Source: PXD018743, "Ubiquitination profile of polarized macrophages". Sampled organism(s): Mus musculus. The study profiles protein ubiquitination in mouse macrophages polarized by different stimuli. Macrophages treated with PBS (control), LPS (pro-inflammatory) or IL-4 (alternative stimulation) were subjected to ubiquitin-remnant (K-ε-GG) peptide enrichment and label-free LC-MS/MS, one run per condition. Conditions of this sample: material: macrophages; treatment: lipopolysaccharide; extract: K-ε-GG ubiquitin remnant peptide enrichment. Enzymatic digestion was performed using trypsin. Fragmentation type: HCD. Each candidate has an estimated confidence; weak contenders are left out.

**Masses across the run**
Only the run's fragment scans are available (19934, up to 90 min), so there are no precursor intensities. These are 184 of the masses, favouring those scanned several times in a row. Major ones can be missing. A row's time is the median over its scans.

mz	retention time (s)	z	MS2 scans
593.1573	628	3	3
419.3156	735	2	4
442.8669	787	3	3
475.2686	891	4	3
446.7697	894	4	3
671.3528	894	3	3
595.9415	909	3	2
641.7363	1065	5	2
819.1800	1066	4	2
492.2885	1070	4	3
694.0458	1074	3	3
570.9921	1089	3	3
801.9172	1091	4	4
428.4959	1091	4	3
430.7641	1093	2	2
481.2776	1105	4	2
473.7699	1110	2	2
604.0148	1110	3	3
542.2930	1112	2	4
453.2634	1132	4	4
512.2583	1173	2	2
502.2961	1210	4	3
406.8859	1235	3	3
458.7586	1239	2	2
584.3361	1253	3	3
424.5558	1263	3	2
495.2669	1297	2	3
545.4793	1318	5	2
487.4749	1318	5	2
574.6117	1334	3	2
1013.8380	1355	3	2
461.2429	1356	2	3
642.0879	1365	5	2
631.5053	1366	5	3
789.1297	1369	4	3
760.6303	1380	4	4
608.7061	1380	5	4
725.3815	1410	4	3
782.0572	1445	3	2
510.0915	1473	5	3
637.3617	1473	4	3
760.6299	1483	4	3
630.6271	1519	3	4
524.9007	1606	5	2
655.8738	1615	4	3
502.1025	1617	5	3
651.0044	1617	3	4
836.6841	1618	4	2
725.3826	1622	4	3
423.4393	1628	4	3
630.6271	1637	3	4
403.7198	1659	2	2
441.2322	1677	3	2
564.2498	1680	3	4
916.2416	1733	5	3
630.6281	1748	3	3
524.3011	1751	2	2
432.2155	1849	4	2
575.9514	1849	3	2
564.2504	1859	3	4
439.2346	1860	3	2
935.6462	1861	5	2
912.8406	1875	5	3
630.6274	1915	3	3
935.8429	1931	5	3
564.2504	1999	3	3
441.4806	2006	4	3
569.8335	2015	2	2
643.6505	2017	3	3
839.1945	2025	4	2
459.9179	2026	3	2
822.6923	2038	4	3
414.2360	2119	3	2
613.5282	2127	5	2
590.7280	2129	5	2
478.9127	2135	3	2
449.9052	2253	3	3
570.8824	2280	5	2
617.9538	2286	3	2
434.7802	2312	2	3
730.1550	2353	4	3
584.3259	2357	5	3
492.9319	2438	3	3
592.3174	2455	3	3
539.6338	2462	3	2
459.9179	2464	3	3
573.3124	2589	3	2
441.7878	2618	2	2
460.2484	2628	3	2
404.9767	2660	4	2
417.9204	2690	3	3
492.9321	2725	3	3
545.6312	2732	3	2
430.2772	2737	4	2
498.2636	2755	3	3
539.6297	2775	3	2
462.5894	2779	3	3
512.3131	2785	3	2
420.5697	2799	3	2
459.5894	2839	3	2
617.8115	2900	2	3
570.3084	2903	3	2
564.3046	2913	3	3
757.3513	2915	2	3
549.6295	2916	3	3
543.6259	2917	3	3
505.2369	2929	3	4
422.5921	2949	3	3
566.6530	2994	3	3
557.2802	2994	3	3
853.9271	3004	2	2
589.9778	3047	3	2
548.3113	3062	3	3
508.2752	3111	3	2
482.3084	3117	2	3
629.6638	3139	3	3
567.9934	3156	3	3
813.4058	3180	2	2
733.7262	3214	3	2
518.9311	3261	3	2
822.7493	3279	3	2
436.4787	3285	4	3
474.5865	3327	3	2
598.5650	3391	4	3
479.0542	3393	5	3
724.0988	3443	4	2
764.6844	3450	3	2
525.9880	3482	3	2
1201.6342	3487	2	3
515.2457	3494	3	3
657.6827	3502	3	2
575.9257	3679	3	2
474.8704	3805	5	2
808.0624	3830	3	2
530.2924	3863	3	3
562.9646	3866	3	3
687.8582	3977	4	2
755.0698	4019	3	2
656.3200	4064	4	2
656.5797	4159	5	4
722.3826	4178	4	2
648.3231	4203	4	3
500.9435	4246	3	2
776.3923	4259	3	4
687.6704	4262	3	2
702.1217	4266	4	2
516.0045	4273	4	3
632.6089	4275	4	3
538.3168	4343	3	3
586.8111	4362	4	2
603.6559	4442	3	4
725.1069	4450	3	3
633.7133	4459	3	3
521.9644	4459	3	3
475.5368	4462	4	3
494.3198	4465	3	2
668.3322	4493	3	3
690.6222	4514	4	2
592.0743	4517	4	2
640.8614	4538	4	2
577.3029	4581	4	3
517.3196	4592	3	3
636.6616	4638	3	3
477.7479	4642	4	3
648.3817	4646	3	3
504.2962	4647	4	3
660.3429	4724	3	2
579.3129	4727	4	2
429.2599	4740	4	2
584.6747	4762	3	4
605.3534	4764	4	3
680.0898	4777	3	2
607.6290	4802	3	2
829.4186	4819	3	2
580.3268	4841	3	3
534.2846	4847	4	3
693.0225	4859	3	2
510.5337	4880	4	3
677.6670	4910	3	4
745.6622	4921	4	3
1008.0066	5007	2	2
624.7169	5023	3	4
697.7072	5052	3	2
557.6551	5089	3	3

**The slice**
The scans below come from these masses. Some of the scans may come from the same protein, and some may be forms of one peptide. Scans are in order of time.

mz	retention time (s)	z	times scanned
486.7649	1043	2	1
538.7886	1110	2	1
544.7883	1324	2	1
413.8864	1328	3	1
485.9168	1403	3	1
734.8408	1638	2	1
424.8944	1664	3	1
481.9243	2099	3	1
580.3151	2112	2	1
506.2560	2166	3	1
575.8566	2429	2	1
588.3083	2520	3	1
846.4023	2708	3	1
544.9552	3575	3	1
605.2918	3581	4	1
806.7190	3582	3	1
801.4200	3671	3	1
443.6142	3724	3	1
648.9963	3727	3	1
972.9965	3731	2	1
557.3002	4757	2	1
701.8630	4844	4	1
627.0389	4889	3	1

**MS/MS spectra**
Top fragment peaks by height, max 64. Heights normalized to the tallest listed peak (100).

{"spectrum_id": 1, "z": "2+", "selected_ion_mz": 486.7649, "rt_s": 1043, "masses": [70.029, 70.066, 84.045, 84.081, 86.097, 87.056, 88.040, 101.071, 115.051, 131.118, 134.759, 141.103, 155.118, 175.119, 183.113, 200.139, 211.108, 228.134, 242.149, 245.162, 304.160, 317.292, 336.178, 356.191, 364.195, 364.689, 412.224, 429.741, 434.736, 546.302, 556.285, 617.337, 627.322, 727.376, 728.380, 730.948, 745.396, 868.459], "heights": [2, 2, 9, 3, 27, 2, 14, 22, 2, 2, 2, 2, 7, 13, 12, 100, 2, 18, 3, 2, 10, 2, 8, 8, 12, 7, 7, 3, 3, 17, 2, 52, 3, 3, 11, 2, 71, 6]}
Proposed peptides:
#1 NLQAK[GG]ER (99%)
Fragment matches:
m/z 84.045: imm. E-H2O
m/z 86.097: imm. L/I
m/z 87.056: a1
m/z 101.071: imm. Q
m/z 175.119: y1
m/z 200.139: a2
m/z 211.108: b2-NH3
m/z 228.134: b2
m/z 242.149: internal LQ
m/z 304.160: y2
m/z 356.191: b3
m/z 364.195: y5-H2O 2+
m/z 364.689: y5-NH3 2+
m/z 429.741: y6 2+
m/z 546.302: y3
m/z 617.337: y4
m/z 727.376: y5-H2O
m/z 728.380: y5-NH3
m/z 745.396: y5

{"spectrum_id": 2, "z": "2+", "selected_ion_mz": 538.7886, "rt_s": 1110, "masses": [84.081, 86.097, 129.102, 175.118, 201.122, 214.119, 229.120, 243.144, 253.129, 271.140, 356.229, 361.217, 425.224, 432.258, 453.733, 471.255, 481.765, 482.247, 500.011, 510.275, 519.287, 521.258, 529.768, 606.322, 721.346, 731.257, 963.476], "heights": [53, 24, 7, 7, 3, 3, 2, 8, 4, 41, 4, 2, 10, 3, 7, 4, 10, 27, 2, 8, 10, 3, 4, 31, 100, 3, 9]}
Proposed peptides:
#1 LK[GG]DSSASVR (99%)
Fragment matches:
m/z 86.097: imm. L/I
m/z 175.118: y1
m/z 356.229: b2
m/z 361.217: y3
m/z 432.258: y4
m/z 471.255: b3
m/z 482.247: y8 2+
m/z 519.287: y5
m/z 606.322: y6
m/z 721.346: y7
m/z 963.476: y8

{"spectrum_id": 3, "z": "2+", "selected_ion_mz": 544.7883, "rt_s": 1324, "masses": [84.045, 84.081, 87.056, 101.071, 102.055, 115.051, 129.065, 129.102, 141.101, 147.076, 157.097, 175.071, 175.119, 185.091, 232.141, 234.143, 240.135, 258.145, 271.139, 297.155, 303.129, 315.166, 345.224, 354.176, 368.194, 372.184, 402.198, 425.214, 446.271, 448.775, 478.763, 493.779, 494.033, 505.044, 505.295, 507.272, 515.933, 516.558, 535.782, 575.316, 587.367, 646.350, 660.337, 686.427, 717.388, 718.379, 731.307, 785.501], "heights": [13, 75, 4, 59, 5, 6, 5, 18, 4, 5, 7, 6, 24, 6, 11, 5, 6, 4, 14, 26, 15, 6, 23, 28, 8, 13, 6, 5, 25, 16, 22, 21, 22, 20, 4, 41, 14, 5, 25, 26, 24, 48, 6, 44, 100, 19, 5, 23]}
Proposed peptides:
#1 EK[GG]AAETLGR (99%)
Fragment matches:
m/z 84.045: imm. E-H2O
m/z 102.055: a1
m/z 175.119: y1
m/z 232.141: y2
m/z 315.166: y6-NH3 2+
m/z 345.224: y3
m/z 354.176: b2-H2O
m/z 372.184: b2
m/z 425.214: b3-H2O
m/z 446.271: y4
m/z 535.782: p-H2O 2+
m/z 575.316: y5
m/z 646.350: y6
m/z 717.388: y7

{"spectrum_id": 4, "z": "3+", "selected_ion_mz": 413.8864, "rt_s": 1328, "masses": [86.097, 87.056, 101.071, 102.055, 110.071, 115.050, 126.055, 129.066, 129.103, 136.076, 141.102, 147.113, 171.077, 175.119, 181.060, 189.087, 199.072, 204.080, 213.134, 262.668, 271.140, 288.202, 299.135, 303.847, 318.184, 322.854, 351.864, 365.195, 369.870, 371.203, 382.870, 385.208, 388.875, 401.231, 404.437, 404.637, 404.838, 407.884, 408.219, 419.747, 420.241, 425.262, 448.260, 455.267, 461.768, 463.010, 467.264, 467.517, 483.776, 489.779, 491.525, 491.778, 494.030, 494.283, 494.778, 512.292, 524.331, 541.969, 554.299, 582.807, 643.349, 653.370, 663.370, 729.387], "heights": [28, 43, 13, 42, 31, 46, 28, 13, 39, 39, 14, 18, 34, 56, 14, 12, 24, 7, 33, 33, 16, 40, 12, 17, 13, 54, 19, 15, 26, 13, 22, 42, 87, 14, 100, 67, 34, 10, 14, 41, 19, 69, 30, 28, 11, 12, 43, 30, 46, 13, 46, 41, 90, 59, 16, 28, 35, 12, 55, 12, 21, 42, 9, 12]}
Proposed peptides:
#1 ESGAK[GG]EVHIR (99%)
Fragment matches:
m/z 86.097: imm. L/I
m/z 102.055: a1
m/z 110.071: imm. H
m/z 175.119: y1
m/z 189.087: a2
m/z 199.072: b2-H2O
m/z 213.134: y3 2+
m/z 262.668: y4 2+
m/z 288.202: y2
m/z 318.184: y5-H2O 2+
m/z 322.854: y7 3+
m/z 371.203: internal GAK[GG]
m/z 407.884: p-H2O 3+
m/z 408.219: p-H2O 3+ isotope
m/z 425.262: y3
m/z 448.260: y6 2+
m/z 483.776: y7 2+
m/z 512.292: y8 2+
m/z 524.331: y4
m/z 653.370: y5

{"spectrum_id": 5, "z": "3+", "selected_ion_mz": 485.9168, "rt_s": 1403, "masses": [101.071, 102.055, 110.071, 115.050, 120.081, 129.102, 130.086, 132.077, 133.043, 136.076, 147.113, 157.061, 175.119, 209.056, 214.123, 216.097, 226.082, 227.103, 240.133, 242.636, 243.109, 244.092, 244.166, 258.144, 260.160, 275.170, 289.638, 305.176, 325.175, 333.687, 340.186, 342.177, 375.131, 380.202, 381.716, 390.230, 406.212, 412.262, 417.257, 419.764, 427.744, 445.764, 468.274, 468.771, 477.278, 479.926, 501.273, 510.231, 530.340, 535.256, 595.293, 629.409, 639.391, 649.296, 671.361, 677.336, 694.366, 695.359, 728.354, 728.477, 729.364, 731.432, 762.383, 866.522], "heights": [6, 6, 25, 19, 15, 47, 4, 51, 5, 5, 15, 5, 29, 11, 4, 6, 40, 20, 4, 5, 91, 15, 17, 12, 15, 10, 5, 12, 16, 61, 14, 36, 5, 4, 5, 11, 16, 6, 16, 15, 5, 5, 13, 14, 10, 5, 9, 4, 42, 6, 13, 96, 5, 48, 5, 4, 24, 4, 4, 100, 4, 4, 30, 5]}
Proposed peptides:
#1 HK[GG]SQVINEMQK (99%)
Fragment matches:
m/z 101.071: imm. Q
m/z 102.055: imm. E
m/z 110.071: imm. H
m/z 129.102: y1-H2O
m/z 130.086: y1-NH3
m/z 147.113: y1
m/z 258.144: y2-NH3
m/z 275.170: y2
m/z 289.638: b4-NH3 2+
m/z 380.202: b2
m/z 406.212: y3
m/z 535.256: y4
m/z 595.293: b4
m/z 649.296: y5
m/z 677.336: b5-NH3
m/z 694.366: b5
m/z 762.383: y6

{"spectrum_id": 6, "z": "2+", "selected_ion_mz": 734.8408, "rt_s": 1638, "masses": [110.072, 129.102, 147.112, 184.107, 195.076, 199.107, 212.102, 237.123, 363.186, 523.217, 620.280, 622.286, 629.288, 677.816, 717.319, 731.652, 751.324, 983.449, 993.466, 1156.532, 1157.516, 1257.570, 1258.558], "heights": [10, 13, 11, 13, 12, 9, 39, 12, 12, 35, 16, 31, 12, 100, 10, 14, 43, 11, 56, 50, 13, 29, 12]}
Proposed peptides:
#1 NPTYK[GG]EVC[Carbamidomethyl]SEK (99%)
Fragment matches:
m/z 129.102: y1-H2O
m/z 147.112: y1
m/z 184.107: a2
m/z 195.076: b2-NH3
m/z 199.107: internal PT
m/z 212.102: b2
m/z 363.186: y3
m/z 523.217: y4
m/z 620.280: y9-H2O 2+
m/z 622.286: y5
m/z 629.288: y9 2+
m/z 677.816: y10 2+
m/z 751.324: y6
m/z 993.466: y7
m/z 1156.532: y8
m/z 1257.570: y9

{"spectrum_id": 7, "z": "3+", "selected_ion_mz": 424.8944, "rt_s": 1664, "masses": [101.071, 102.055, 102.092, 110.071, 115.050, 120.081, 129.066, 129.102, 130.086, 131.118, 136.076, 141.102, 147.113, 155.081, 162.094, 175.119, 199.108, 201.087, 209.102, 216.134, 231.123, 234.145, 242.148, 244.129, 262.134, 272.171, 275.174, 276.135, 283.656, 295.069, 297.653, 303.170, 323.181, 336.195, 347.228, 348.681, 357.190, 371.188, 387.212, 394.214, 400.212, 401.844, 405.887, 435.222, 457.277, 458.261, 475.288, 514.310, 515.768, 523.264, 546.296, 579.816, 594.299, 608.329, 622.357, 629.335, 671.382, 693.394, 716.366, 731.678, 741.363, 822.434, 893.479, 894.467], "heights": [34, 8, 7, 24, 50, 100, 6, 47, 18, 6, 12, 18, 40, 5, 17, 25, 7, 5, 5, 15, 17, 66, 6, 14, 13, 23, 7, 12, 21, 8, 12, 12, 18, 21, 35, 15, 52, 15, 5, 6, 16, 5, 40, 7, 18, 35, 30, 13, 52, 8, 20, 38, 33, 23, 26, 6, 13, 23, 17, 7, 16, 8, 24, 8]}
Proposed peptides:
#1 K[GG]HAEAFQISK (99%)
Fragment matches:
m/z 101.071: imm. Q
m/z 102.055: imm. E
m/z 110.071: imm. H
m/z 120.081: imm. F
m/z 129.102: y1-H2O
m/z 130.086: y1-NH3
m/z 147.113: y1
m/z 216.134: y2-H2O
m/z 234.145: y2
m/z 303.170: y5-NH3 2+
m/z 347.228: y3
m/z 457.277: y4-H2O
m/z 458.261: y4-NH3
m/z 475.288: y4
m/z 515.768: y9 2+
m/z 622.357: y5
m/z 693.394: y6
m/z 822.434: y7
m/z 893.479: y8

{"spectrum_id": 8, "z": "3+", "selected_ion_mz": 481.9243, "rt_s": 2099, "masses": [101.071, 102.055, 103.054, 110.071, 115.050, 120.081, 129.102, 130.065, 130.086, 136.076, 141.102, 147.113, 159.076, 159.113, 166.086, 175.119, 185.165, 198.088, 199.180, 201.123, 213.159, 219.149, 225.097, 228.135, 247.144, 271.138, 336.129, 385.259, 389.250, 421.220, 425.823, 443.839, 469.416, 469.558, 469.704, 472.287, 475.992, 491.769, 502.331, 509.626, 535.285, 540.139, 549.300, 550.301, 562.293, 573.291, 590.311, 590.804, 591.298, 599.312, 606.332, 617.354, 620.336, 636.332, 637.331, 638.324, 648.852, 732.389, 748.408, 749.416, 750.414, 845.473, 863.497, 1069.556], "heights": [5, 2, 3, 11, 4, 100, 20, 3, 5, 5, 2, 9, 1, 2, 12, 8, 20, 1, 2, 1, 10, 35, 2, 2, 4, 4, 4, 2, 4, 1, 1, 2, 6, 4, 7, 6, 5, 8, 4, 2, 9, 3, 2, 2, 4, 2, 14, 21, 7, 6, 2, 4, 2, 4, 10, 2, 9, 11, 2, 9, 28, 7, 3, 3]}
Proposed peptides:
#1 FVQSHLDDLK[GG]K (99%)
Fragment matches:
m/z 101.071: imm. Q
m/z 110.071: imm. H
m/z 120.081: imm. F
m/z 129.102: y1-H2O
m/z 130.086: y1-NH3
m/z 147.113: y1
m/z 219.149: a2
m/z 225.097: internal SH
m/z 228.135: internal VQ
m/z 247.144: b2
m/z 389.250: y2
m/z 491.769: y7 2+
m/z 502.331: y3
m/z 535.285: y8 2+
m/z 590.311: y9-H2O 2+
m/z 590.804: y9-NH3 2+
m/z 599.312: y9 2+
m/z 617.354: y4
m/z 648.852: y10 2+
m/z 732.389: y5
m/z 845.473: y6
m/z 1069.556: y8

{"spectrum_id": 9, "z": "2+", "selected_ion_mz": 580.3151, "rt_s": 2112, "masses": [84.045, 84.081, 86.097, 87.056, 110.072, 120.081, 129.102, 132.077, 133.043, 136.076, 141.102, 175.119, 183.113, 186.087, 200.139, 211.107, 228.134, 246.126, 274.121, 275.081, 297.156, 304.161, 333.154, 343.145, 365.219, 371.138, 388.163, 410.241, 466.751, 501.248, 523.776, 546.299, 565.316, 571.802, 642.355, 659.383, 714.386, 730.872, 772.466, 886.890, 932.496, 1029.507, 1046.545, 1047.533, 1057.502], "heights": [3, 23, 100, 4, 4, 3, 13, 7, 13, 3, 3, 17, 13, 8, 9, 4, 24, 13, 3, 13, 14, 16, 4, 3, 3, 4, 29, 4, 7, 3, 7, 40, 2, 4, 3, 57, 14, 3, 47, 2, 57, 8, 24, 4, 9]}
Proposed peptides:
#1 INC[Carbamidomethyl]LLK[GG]ER (99%)
Fragment matches:
m/z 84.045: imm. E-H2O
m/z 86.097: imm. L/I
m/z 87.056: imm. N
m/z 133.043: imm. C(cam)
m/z 175.119: y1
m/z 200.139: a2
m/z 211.107: b2-NH3
m/z 228.134: b2
m/z 246.126: internal C[Carbamidomethyl]L-CO
m/z 274.121: internal C[Carbamidomethyl]L
m/z 275.081: internal NC[Carbamidomethyl]
m/z 304.161: y2
m/z 371.138: b3-NH3
m/z 388.163: b3
m/z 466.751: y6 2+
m/z 501.248: b4
m/z 523.776: y7 2+
m/z 546.299: y3
m/z 571.802: p-NH3 2+
m/z 642.355: y4-NH3
m/z 659.383: y4
m/z 772.466: y5
m/z 932.496: y6
m/z 1029.507: y7-NH3
m/z 1046.545: y7

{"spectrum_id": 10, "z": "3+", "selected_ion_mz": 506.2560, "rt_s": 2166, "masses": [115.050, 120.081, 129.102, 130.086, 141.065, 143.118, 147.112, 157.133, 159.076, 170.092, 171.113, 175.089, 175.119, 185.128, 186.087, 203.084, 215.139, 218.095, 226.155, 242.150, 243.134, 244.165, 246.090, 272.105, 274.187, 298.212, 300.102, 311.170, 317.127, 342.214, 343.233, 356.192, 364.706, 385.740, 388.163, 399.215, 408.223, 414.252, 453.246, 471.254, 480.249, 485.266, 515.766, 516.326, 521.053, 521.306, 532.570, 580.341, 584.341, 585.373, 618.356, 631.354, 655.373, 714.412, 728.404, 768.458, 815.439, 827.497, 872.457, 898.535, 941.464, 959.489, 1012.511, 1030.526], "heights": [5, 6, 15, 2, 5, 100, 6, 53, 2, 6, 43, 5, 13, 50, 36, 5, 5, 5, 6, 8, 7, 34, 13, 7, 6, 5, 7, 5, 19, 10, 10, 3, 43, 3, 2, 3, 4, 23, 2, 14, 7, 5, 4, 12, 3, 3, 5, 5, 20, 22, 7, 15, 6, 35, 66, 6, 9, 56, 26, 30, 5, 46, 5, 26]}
Proposed peptides:
#1 GLANMASGSPDK[GG]VR (99%)
Fragment matches:
m/z 141.065: internal AS-H2O
m/z 143.118: a2
m/z 157.133: internal LA-CO
m/z 159.076: internal AS
m/z 171.113: b2
m/z 175.089: internal MA-CO
m/z 175.119: y1
m/z 185.128: internal LA
m/z 186.087: internal AN
m/z 203.084: internal MA
m/z 218.095: internal NM-CO
m/z 242.150: b3
m/z 246.090: internal NM
m/z 274.187: y2
m/z 317.127: internal ANM
m/z 342.214: internal K[GG]V
m/z 356.192: b4
m/z 364.706: y5 2+
m/z 388.163: internal ANMA
m/z 399.215: y6-H2O 2+
m/z 408.223: y6 2+
m/z 480.249: y8 2+
m/z 515.766: y9 2+
m/z 516.326: y3
m/z 631.354: y4
m/z 728.404: y5
m/z 815.439: y6
m/z 872.457: y7
m/z 959.489: y8
m/z 1012.511: y9-H2O
m/z 1030.526: y9

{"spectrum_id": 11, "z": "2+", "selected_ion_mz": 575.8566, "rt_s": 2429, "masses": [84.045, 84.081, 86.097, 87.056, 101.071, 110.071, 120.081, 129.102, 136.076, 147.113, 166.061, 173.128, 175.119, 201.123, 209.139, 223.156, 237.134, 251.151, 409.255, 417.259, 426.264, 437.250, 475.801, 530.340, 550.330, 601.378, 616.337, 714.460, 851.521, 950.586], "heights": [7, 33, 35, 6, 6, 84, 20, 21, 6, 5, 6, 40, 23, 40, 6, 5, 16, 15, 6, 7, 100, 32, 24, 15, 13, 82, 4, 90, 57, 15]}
Proposed peptides:
#1 SLVHLALK[GG]R (99%)
Fragment matches:
m/z 86.097: imm. L/I
m/z 110.071: imm. H
m/z 173.128: a2
m/z 175.119: y1
m/z 201.123: b2
m/z 209.139: internal VH-CO
m/z 223.156: internal HL-CO
m/z 237.134: internal VH
m/z 251.151: internal HL
m/z 409.255: a4
m/z 417.259: y2
m/z 426.264: y6 2+
m/z 437.250: b4
m/z 475.801: y7 2+
m/z 530.340: y3
m/z 550.330: b5
m/z 601.378: y4
m/z 714.460: y5
m/z 851.521: y6
m/z 950.586: y7

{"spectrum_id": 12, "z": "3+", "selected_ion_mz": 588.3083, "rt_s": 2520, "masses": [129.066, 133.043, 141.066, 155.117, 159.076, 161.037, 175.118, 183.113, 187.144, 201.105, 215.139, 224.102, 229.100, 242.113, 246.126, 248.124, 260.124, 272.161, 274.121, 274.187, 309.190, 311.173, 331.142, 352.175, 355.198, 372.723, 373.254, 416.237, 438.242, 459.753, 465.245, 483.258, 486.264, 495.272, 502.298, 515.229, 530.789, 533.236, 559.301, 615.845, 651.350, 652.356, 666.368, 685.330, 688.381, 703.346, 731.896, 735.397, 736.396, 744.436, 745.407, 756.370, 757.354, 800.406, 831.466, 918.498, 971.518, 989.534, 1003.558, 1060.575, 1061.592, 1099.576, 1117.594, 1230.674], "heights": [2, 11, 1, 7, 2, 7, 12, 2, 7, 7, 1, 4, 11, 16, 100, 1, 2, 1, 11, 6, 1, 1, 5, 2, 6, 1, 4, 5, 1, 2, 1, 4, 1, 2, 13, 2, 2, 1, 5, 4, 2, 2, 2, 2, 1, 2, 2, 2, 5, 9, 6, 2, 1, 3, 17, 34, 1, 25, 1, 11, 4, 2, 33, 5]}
Proposed peptides:
#1 C[Carbamidomethyl]IGTTLGAASSK[GG]EVVR (99%)
Fragment matches:
m/z 129.066: internal GA
m/z 133.043: a1
m/z 141.066: internal GT-H2O
m/z 159.076: internal GT
m/z 175.118: y1
m/z 187.144: internal TL-CO
m/z 215.139: internal TL
m/z 242.113: internal GTT-H2O
m/z 246.126: a2
m/z 260.124: internal GTT
m/z 272.161: internal IGT
m/z 274.121: b2
m/z 274.187: y2
m/z 331.142: b3
m/z 372.723: y5 2+
m/z 373.254: y3
m/z 416.237: y6 2+
m/z 459.753: y7 2+
m/z 486.264: y8-H2O 2+
m/z 495.272: y8 2+
m/z 502.298: y4
m/z 515.229: b5-H2O
m/z 530.789: y9 2+
m/z 533.236: b5
m/z 559.301: y10 2+
m/z 615.845: y11 2+
m/z 666.368: y12 2+
m/z 685.330: b7-H2O
m/z 703.346: b7
m/z 736.396: y14-H2O 2+
m/z 744.436: y5
m/z 745.407: y14 2+
m/z 756.370: b8-H2O
m/z 831.466: y6
m/z 918.498: y7
m/z 971.518: y8-H2O
m/z 989.534: y8
m/z 1060.575: y9
m/z 1099.576: y10-H2O
m/z 1117.594: y10
m/z 1230.674: y11

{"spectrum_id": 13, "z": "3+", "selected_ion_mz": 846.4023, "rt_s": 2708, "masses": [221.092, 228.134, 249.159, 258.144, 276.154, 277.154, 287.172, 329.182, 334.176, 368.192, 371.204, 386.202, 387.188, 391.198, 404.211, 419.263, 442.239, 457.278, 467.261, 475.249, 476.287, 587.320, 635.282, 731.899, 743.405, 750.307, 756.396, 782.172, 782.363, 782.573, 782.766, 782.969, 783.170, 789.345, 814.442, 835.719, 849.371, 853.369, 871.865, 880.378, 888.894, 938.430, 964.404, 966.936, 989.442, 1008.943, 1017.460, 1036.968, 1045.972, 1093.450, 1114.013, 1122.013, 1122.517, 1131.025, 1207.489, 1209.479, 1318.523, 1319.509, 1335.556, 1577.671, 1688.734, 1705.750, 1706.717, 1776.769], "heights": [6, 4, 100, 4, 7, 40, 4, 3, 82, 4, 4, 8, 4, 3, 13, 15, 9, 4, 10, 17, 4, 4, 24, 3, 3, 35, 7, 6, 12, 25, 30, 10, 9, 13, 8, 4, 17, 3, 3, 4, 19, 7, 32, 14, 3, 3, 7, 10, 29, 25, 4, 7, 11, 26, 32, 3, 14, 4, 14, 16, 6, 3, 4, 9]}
Proposed peptides:
#1 LYGLGTGVAQK[GG]QNEDVDC[Carbamidomethyl]AQEK (99%)
Fragment matches:
m/z 221.092: internal YG
m/z 228.134: internal GLG
m/z 249.159: a2
m/z 258.144: y2-H2O
m/z 276.154: y2
m/z 277.154: b2
m/z 329.182: internal GLGT
m/z 334.176: b3
m/z 371.204: internal QK[GG]
m/z 386.202: y3-H2O
m/z 387.188: y3-NH3
m/z 391.198: internal YGLG
m/z 404.211: y3
m/z 442.239: internal AQK[GG]
m/z 475.249: y4
m/z 587.320: b6-H2O
m/z 635.282: y5
m/z 743.405: b8-H2O
m/z 750.307: y6
m/z 789.345: y12 2+
m/z 814.442: b9-H2O
m/z 849.371: y7
m/z 853.369: y13 2+
m/z 880.378: y14-NH3 2+
m/z 888.894: y14 2+
m/z 938.430: y15 2+
m/z 964.404: y8
m/z 966.936: y16 2+
m/z 1008.943: y17-NH3 2+
m/z 1017.460: y17 2+
m/z 1036.968: y18-H2O 2+
m/z 1045.972: y18 2+
m/z 1093.450: y9
m/z 1122.013: y20-H2O 2+
m/z 1122.517: b20-H2O 2+
m/z 1131.025: y20 2+
m/z 1207.489: y10
m/z 1318.523: y11-NH3
m/z 1335.556: y11
m/z 1577.671: y12
m/z 1688.734: y13-NH3
m/z 1705.750: y13
m/z 1776.769: y14

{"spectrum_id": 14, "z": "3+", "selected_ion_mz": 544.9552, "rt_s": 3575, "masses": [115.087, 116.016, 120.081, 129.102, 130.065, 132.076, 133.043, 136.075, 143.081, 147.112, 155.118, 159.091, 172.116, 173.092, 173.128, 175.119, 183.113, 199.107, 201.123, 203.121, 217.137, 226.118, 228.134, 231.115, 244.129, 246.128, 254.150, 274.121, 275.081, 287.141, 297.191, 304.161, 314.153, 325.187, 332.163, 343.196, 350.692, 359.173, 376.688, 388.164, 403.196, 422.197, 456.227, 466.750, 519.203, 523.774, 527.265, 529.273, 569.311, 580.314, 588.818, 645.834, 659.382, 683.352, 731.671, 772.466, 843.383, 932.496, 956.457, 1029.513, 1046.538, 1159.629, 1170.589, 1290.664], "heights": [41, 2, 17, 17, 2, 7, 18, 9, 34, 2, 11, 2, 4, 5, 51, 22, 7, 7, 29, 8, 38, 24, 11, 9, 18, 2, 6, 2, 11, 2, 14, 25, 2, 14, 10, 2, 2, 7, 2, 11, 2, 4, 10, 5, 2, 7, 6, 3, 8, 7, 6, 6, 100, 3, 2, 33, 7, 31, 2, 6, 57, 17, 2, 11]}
Relative to scan 9, this peptide measures about 473.23 Da heavier. Shared peaks include scan 9's y1, y2, y4, y5, y6, y6 2+, y7 and y7 2+.
Proposed peptides:
#1 AATVMINC[Carbamidomethyl]LLK[GG]ER (99%)
Fragment matches:
m/z 115.087: a2
m/z 133.043: imm. C(cam)
m/z 143.081: b2
m/z 173.092: internal AT
m/z 173.128: internal TV-CO
m/z 175.119: y1
m/z 183.113: internal TV-H2O
m/z 201.123: internal TV
m/z 203.121: internal VM-CO
m/z 226.118: b3-H2O
m/z 228.134: internal IN
m/z 231.115: internal VM
m/z 244.129: b3
m/z 246.128: internal C[Carbamidomethyl]L-CO
m/z 274.121: internal C[Carbamidomethyl]L
m/z 275.081: internal NC[Carbamidomethyl]
m/z 304.161: y2
m/z 314.153: internal TVM-H2O
m/z 325.187: b4-H2O
m/z 332.163: internal TVM
m/z 343.196: b4
m/z 359.173: internal MIN
m/z 388.164: internal INC[Carbamidomethyl]
m/z 456.227: b5-H2O
m/z 466.750: y6 2+
m/z 519.203: internal MINC[Carbamidomethyl]
m/z 523.774: y7 2+
m/z 529.273: y3-NH3
m/z 569.311: b6-H2O
m/z 580.314: y8 2+
m/z 645.834: y9 2+
m/z 659.382: y4
m/z 683.352: b7-H2O
m/z 772.466: y5
m/z 843.383: b8-H2O
m/z 932.496: y6
m/z 1029.513: y7-NH3
m/z 1046.538: y7
m/z 1159.629: y8
m/z 1290.664: y9

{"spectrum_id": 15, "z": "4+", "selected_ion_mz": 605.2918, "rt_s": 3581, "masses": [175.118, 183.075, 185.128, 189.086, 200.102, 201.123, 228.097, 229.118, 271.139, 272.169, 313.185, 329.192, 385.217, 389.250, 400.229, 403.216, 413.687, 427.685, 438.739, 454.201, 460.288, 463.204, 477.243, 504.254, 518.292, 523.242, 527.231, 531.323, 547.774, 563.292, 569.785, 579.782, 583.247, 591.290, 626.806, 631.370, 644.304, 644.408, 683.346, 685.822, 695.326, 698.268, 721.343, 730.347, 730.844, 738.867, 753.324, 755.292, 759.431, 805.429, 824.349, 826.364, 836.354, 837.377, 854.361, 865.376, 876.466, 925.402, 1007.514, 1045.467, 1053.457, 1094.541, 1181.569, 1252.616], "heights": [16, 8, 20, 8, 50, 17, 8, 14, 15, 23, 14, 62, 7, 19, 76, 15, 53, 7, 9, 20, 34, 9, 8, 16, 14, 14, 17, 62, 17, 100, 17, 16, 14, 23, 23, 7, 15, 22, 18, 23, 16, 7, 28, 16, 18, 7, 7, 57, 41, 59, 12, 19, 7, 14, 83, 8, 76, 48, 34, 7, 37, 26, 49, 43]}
Proposed peptides:
#1 TSAGHEDGVAQLASSMAK[GG]YAGPR (99%)
Fragment matches:
m/z 175.118: y1
m/z 185.128: internal LA
m/z 189.086: b2
m/z 200.102: internal AQ
m/z 272.169: y2
m/z 313.185: internal AQL
m/z 329.192: y3
m/z 400.229: y4
m/z 403.216: y6 2+
m/z 427.685: b9 2+
m/z 438.739: y7 2+
m/z 454.201: b5
m/z 463.204: b10 2+
m/z 477.243: internal AK[GG]Y
m/z 504.254: y8 2+
m/z 527.231: b11 2+
m/z 547.774: y9 2+
m/z 563.292: y5
m/z 583.247: b6
m/z 591.290: y10 2+
m/z 626.806: y11 2+
m/z 683.346: y12 2+
m/z 698.268: b7
m/z 738.867: y13-NH3 2+
m/z 755.292: b8
m/z 805.429: y6
m/z 826.364: a9
m/z 836.354: b9-H2O
m/z 854.361: b9
m/z 876.466: y7
m/z 925.402: b10
m/z 1007.514: y8
m/z 1045.467: b20 2+
m/z 1053.457: b11
m/z 1094.541: y9
m/z 1181.569: y10
m/z 1252.616: y11

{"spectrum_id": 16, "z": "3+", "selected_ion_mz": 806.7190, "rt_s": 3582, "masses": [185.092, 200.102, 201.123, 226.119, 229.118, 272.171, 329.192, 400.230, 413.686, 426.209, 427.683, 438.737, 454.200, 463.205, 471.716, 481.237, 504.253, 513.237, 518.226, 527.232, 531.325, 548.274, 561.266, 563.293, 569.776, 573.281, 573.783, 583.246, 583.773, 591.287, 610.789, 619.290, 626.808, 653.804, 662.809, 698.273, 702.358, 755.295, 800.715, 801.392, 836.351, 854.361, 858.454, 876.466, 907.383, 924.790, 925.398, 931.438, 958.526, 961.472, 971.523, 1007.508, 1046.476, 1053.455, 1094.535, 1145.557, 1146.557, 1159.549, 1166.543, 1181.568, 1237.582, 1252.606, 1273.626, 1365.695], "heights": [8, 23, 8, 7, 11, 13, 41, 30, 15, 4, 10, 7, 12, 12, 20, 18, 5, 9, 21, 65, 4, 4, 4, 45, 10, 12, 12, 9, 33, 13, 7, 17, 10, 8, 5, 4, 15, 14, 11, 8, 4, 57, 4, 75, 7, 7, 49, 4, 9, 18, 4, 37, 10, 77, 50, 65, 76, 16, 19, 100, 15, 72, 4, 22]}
Same neutral mass as scan 15, at another charge and at about the same time. The peaks in common include that scan's y7 2+, y8, y8 2+, y9, y10, y10 2+, y11 and y11 2+.
Proposed peptides:
#1 TSAGHEDGVAQLASSMAK[GG]YAGPR (99%)
Fragment matches:
m/z 200.102: internal AQ
m/z 226.119: internal AGP
m/z 272.171: y2
m/z 329.192: y3
m/z 400.230: y4
m/z 426.209: a5
m/z 427.683: b9 2+
m/z 438.737: y7 2+
m/z 454.200: b5
m/z 463.205: b10 2+
m/z 504.253: y8 2+
m/z 518.226: b11-H2O 2+
m/z 527.232: b11 2+
m/z 563.293: y5
m/z 583.246: b6
m/z 583.773: b12 2+
m/z 591.287: y10 2+
m/z 619.290: b13 2+
m/z 626.808: y11 2+
m/z 653.804: b14-H2O 2+
m/z 662.809: b14 2+
m/z 698.273: b7
m/z 755.295: b8
m/z 800.715: p-H2O 3+
m/z 836.351: b9-H2O
m/z 854.361: b9
m/z 876.466: y7
m/z 907.383: b10-H2O
m/z 925.398: b10
m/z 1007.508: y8
m/z 1053.455: b11
m/z 1094.535: y9
m/z 1166.543: b12
m/z 1181.568: y10
m/z 1237.582: b13
m/z 1252.606: y11
m/z 1365.695: y12

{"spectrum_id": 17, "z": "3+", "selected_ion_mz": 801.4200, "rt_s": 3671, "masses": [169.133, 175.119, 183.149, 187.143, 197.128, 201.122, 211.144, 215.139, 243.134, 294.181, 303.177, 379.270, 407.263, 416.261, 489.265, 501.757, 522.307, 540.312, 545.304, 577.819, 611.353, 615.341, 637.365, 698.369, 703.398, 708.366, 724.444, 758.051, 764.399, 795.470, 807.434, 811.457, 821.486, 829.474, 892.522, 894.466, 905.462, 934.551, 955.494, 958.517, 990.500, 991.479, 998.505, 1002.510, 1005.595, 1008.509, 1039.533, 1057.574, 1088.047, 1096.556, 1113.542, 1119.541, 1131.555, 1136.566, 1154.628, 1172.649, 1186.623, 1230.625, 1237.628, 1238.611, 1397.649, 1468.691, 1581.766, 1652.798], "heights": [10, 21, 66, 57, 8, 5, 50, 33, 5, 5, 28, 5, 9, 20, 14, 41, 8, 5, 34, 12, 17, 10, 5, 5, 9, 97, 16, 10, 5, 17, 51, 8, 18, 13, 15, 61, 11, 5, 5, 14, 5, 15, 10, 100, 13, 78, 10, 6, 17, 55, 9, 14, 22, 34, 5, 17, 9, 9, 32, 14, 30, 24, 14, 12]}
Proposed peptides:
#1 LPPVTK[GG]ALAC[Carbamidomethyl]TQNSVYEIQR (99%)
Fragment matches:
m/z 169.133: internal PV-CO
m/z 175.119: y1
m/z 183.149: a2
m/z 197.128: internal PV
m/z 201.122: internal VT
m/z 211.144: b2
m/z 215.139: internal EI-CO
m/z 243.134: internal EI
m/z 294.181: internal PPV
m/z 303.177: y2
m/z 379.270: a4
m/z 407.263: b4
m/z 416.261: y3
m/z 540.312: internal PVTK[GG]
m/z 545.304: y4
m/z 611.353: internal PVTK[GG]A
m/z 637.365: internal PPVTK[GG]
m/z 708.366: y5
m/z 807.434: y6
m/z 821.486: b7
m/z 894.466: y7
m/z 990.500: y8-H2O
m/z 991.479: y8-NH3
m/z 998.505: y16 2+
m/z 1008.509: y8
m/z 1088.047: y18-NH3 2+
m/z 1096.556: y18 2+
m/z 1119.541: y9-NH3
m/z 1136.566: y9
m/z 1397.649: y11
m/z 1468.691: y12
m/z 1581.766: y13
m/z 1652.798: y14

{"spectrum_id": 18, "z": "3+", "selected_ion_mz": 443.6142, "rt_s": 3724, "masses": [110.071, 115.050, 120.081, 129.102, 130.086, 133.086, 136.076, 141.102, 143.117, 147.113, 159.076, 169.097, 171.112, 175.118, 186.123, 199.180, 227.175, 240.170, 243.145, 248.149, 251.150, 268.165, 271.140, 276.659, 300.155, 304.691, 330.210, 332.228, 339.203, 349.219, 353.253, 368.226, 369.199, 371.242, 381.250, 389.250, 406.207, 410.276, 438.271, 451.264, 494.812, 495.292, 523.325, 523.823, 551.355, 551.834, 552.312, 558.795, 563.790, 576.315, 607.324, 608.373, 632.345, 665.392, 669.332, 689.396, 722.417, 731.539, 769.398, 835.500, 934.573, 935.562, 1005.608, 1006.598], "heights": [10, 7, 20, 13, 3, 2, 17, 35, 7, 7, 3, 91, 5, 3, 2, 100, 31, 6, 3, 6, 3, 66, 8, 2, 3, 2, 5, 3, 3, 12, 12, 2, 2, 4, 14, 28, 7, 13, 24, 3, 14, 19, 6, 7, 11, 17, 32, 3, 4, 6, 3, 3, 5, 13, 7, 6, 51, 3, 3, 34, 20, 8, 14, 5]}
Proposed peptides:
#1 LLPAVLGLYK[GG]K (99%)
Fragment matches:
m/z 129.102: y1-H2O
m/z 130.086: y1-NH3
m/z 136.076: imm. Y
m/z 141.102: internal PA-CO
m/z 143.117: internal AV-CO
m/z 147.113: y1
m/z 169.097: internal PA
m/z 171.112: internal AV
m/z 199.180: a2
m/z 227.175: b2
m/z 268.165: internal PAV
m/z 276.659: y3 2+
m/z 368.226: y9 3+
m/z 371.242: y2-H2O
m/z 381.250: internal LPAV
m/z 389.250: y2
m/z 406.207: internal YK[GG]
m/z 438.271: internal PAVLG
m/z 551.355: internal PAVLGL
m/z 551.834: y9 2+
m/z 552.312: y3
m/z 576.315: internal GLYK[GG]
m/z 608.373: y10 2+
m/z 665.392: y4
m/z 722.417: y5
m/z 835.500: y6
m/z 934.573: y7
m/z 1005.608: y8

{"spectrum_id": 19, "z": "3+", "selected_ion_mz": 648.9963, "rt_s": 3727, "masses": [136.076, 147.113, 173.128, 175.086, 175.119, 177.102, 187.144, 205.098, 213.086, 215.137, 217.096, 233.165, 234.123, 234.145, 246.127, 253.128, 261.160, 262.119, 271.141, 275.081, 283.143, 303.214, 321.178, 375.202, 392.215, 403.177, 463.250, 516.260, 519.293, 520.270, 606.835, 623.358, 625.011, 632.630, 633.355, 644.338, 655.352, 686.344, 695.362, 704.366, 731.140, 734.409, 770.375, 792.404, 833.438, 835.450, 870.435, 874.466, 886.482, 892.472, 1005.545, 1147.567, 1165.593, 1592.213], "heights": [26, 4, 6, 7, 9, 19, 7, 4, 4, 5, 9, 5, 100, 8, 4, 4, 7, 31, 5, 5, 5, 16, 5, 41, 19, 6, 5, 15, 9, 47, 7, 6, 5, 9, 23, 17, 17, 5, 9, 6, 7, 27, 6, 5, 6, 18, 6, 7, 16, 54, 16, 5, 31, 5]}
Proposed peptides:
#1 NFLYK[GG]C[Carbamidomethyl]IGTTLGAASSK (90%)
Fragment matches:
m/z 136.076: imm. Y
m/z 147.113: y1
m/z 187.144: internal TL-CO
m/z 215.137: internal TL
m/z 233.165: internal FL-CO
m/z 234.123: a2
m/z 234.145: y2
m/z 261.160: internal FL
m/z 262.119: b2
m/z 321.178: y3
m/z 375.202: b3
m/z 392.215: y4
m/z 403.177: internal K[GG]C[Carbamidomethyl]
m/z 463.250: y5
m/z 516.260: internal K[GG]C[Carbamidomethyl]I
m/z 519.293: internal LYK[GG]
m/z 520.270: y6
m/z 633.355: y7
m/z 695.362: y13-H2O 2+
m/z 704.366: y13 2+
m/z 734.409: y8
m/z 833.438: y15-H2O 2+
m/z 835.450: y9
m/z 874.466: y10-H2O
m/z 892.472: y10
m/z 1005.545: y11
m/z 1147.567: y12-H2O
m/z 1165.593: y12

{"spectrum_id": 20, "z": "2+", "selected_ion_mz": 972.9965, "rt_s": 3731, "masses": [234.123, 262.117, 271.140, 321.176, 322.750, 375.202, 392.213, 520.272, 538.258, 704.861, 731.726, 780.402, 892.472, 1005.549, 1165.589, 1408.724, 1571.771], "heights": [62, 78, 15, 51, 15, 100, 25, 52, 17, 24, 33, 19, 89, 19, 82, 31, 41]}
Same neutral mass as scan 19, in a different charge state and at about the same time. Shared peaks include scan 19's b2, b3, y3, y4, y6, y10, y11 and y12.
Proposed peptides:
#1 NFLYK[GG]C[Carbamidomethyl]IGTTLGAASSK (99%)
Fragment matches:
m/z 234.123: a2
m/z 262.117: b2
m/z 321.176: y3
m/z 375.202: b3
m/z 392.213: y4
m/z 520.272: y6
m/z 780.402: b5
m/z 892.472: y10
m/z 1005.549: y11
m/z 1165.589: y12

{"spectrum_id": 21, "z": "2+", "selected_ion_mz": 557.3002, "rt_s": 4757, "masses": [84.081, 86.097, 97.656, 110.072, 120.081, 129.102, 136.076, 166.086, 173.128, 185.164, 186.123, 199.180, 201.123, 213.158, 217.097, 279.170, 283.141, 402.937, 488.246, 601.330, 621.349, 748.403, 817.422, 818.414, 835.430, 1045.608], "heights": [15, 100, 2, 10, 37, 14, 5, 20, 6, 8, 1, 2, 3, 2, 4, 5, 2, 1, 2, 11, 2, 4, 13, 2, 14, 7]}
Proposed peptides:
#1 K[GG]STGIFSIF (99%)
Fragment matches:
m/z 86.097: imm. L/I
m/z 120.081: imm. F
m/z 166.086: y1
m/z 173.128: internal SI-CO
m/z 201.123: internal SI
m/z 279.170: y2
m/z 488.246: b4
m/z 601.330: b5
m/z 748.403: b6
m/z 817.422: b7-H2O
m/z 835.430: b7

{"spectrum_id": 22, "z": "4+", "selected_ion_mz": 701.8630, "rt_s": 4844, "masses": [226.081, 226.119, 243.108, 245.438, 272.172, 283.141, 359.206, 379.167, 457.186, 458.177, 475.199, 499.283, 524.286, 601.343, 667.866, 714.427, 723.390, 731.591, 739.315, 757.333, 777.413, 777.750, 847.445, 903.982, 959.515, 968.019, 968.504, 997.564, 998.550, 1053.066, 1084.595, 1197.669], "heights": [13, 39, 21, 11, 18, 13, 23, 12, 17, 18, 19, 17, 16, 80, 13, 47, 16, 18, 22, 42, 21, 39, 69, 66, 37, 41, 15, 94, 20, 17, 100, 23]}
Proposed peptides:
#1 QNMTPQGLQIMVEHLSPWIK[GG]SPR (99%)
Fragment matches:
m/z 226.081: b2-NH3
m/z 226.119: internal PQ
m/z 243.108: b2
m/z 272.172: y2
m/z 283.141: internal PQG
m/z 359.206: y3
m/z 457.186: b4-H2O
m/z 458.177: b4-NH3
m/z 475.199: b4
m/z 499.283: y7 2+
m/z 524.286: internal PQGLQ
m/z 601.343: y4
m/z 667.866: y10 2+
m/z 714.427: y5
m/z 723.390: y11-H2O 2+
m/z 739.315: b7-H2O
m/z 757.333: b7
m/z 777.413: y19 3+
m/z 777.750: y19 3+ isotope
m/z 847.445: y13 2+
m/z 903.982: y14 2+
m/z 959.515: y15-NH3 2+
m/z 968.019: y15 2+
m/z 997.564: y7
m/z 1053.066: y17 2+
m/z 1084.595: y8
m/z 1197.669: y9

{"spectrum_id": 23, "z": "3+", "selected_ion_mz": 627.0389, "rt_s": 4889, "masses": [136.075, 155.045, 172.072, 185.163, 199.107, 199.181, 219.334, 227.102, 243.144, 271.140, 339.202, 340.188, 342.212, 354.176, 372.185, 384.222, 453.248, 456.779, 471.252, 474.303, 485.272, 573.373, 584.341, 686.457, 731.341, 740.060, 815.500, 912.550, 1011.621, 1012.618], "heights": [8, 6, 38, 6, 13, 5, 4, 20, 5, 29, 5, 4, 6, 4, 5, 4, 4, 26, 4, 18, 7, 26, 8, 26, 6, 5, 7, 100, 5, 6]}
Proposed peptides:
#1 GNVLLEK[GG]VPEIVSVLR (99%)
Fragment matches:
m/z 155.045: b2-NH3
m/z 172.072: b2
m/z 199.107: internal PE-CO
m/z 227.102: internal PE
m/z 243.144: a3
m/z 271.140: b3
m/z 340.188: internal PEI
m/z 342.212: internal K[GG]V
m/z 354.176: internal EK[GG]-H2O
m/z 372.185: internal EK[GG]
m/z 384.222: b4
m/z 456.779: y8 2+
m/z 474.303: y4
m/z 485.272: internal LEK[GG]
m/z 573.373: y5
m/z 584.341: internal LEK[GG]V
m/z 686.457: y6
m/z 815.500: y7
m/z 912.550: y8
m/z 1011.621: y9
m/z 1012.618: y9 isotope

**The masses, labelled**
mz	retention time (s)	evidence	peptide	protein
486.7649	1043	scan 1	NLQAK[GG]ER	Mroh1
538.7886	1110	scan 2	LK[GG]DSSASVR	Mroh1
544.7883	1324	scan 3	EK[GG]AAETLGR	Mroh1
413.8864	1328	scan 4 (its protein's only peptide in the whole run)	ESGAK[GG]EVHIR	Ppat (rests on one peptide)
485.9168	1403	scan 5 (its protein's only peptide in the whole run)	HK[GG]SQVINEMQK	Atg5 (rests on one peptide)
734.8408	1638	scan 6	NPTYK[GG]EVC[Carbamidomethyl]SEK	Msra
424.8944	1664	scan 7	K[GG]HAEAFQISK	Mroh1
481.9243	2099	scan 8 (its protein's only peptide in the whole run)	FVQSHLDDLK[GG]K	Rrp12 (rests on one peptide)
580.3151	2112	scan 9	INC[Carbamidomethyl]LLK[GG]ER	Mroh1
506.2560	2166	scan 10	GLANMASGSPDK[GG]VR	Mroh1
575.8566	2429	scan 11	SLVHLALK[GG]R	Mroh1
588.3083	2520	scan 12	C[Carbamidomethyl]IGTTLGAASSK[GG]EVVR	Mroh1
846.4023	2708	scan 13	LYGLGTGVAQK[GG]QNEDVDC[Carbamidomethyl]AQEK	Cnot8
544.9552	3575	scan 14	AATVMINC[Carbamidomethyl]LLK[GG]ER	Mroh1
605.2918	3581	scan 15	TSAGHEDGVAQLASSMAK[GG]YAGPR	Mroh1
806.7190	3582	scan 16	TSAGHEDGVAQLASSMAK[GG]YAGPR	Mroh1
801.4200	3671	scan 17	LPPVTK[GG]ALAC[Carbamidomethyl]TQNSVYEIQR	Mroh1
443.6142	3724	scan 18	LLPAVLGLYK[GG]K	Mroh1
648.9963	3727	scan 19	NFLYK[GG]C[Carbamidomethyl]IGTTLGAASSK	Mroh1
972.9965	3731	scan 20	NFLYK[GG]C[Carbamidomethyl]IGTTLGAASSK	Mroh1
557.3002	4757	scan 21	K[GG]STGIFSIF	Mroh1
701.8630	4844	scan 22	QNMTPQGLQIMVEHLSPWIK[GG]SPR	Mroh1
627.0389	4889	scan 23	GNVLLEK[GG]VPEIVSVLR	Mroh1

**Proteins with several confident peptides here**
- Scans 1, 2, 3, 7, 9, 10, 11, 12, 14, 15, 16, 17, 18, 19, 20, 21, 22 and 23: 16 peptides of Maestro heat-like repeat-containing protein family member 1 (Mroh1, E0CZ22). These scans cover residues 266-285, 506-514, 645-665, 716-724, 909-931, 1071-1099, 1241-1247, 1296-1338, 1371-1379, 1385-1398 and 1627-1635 of its 1640 residues.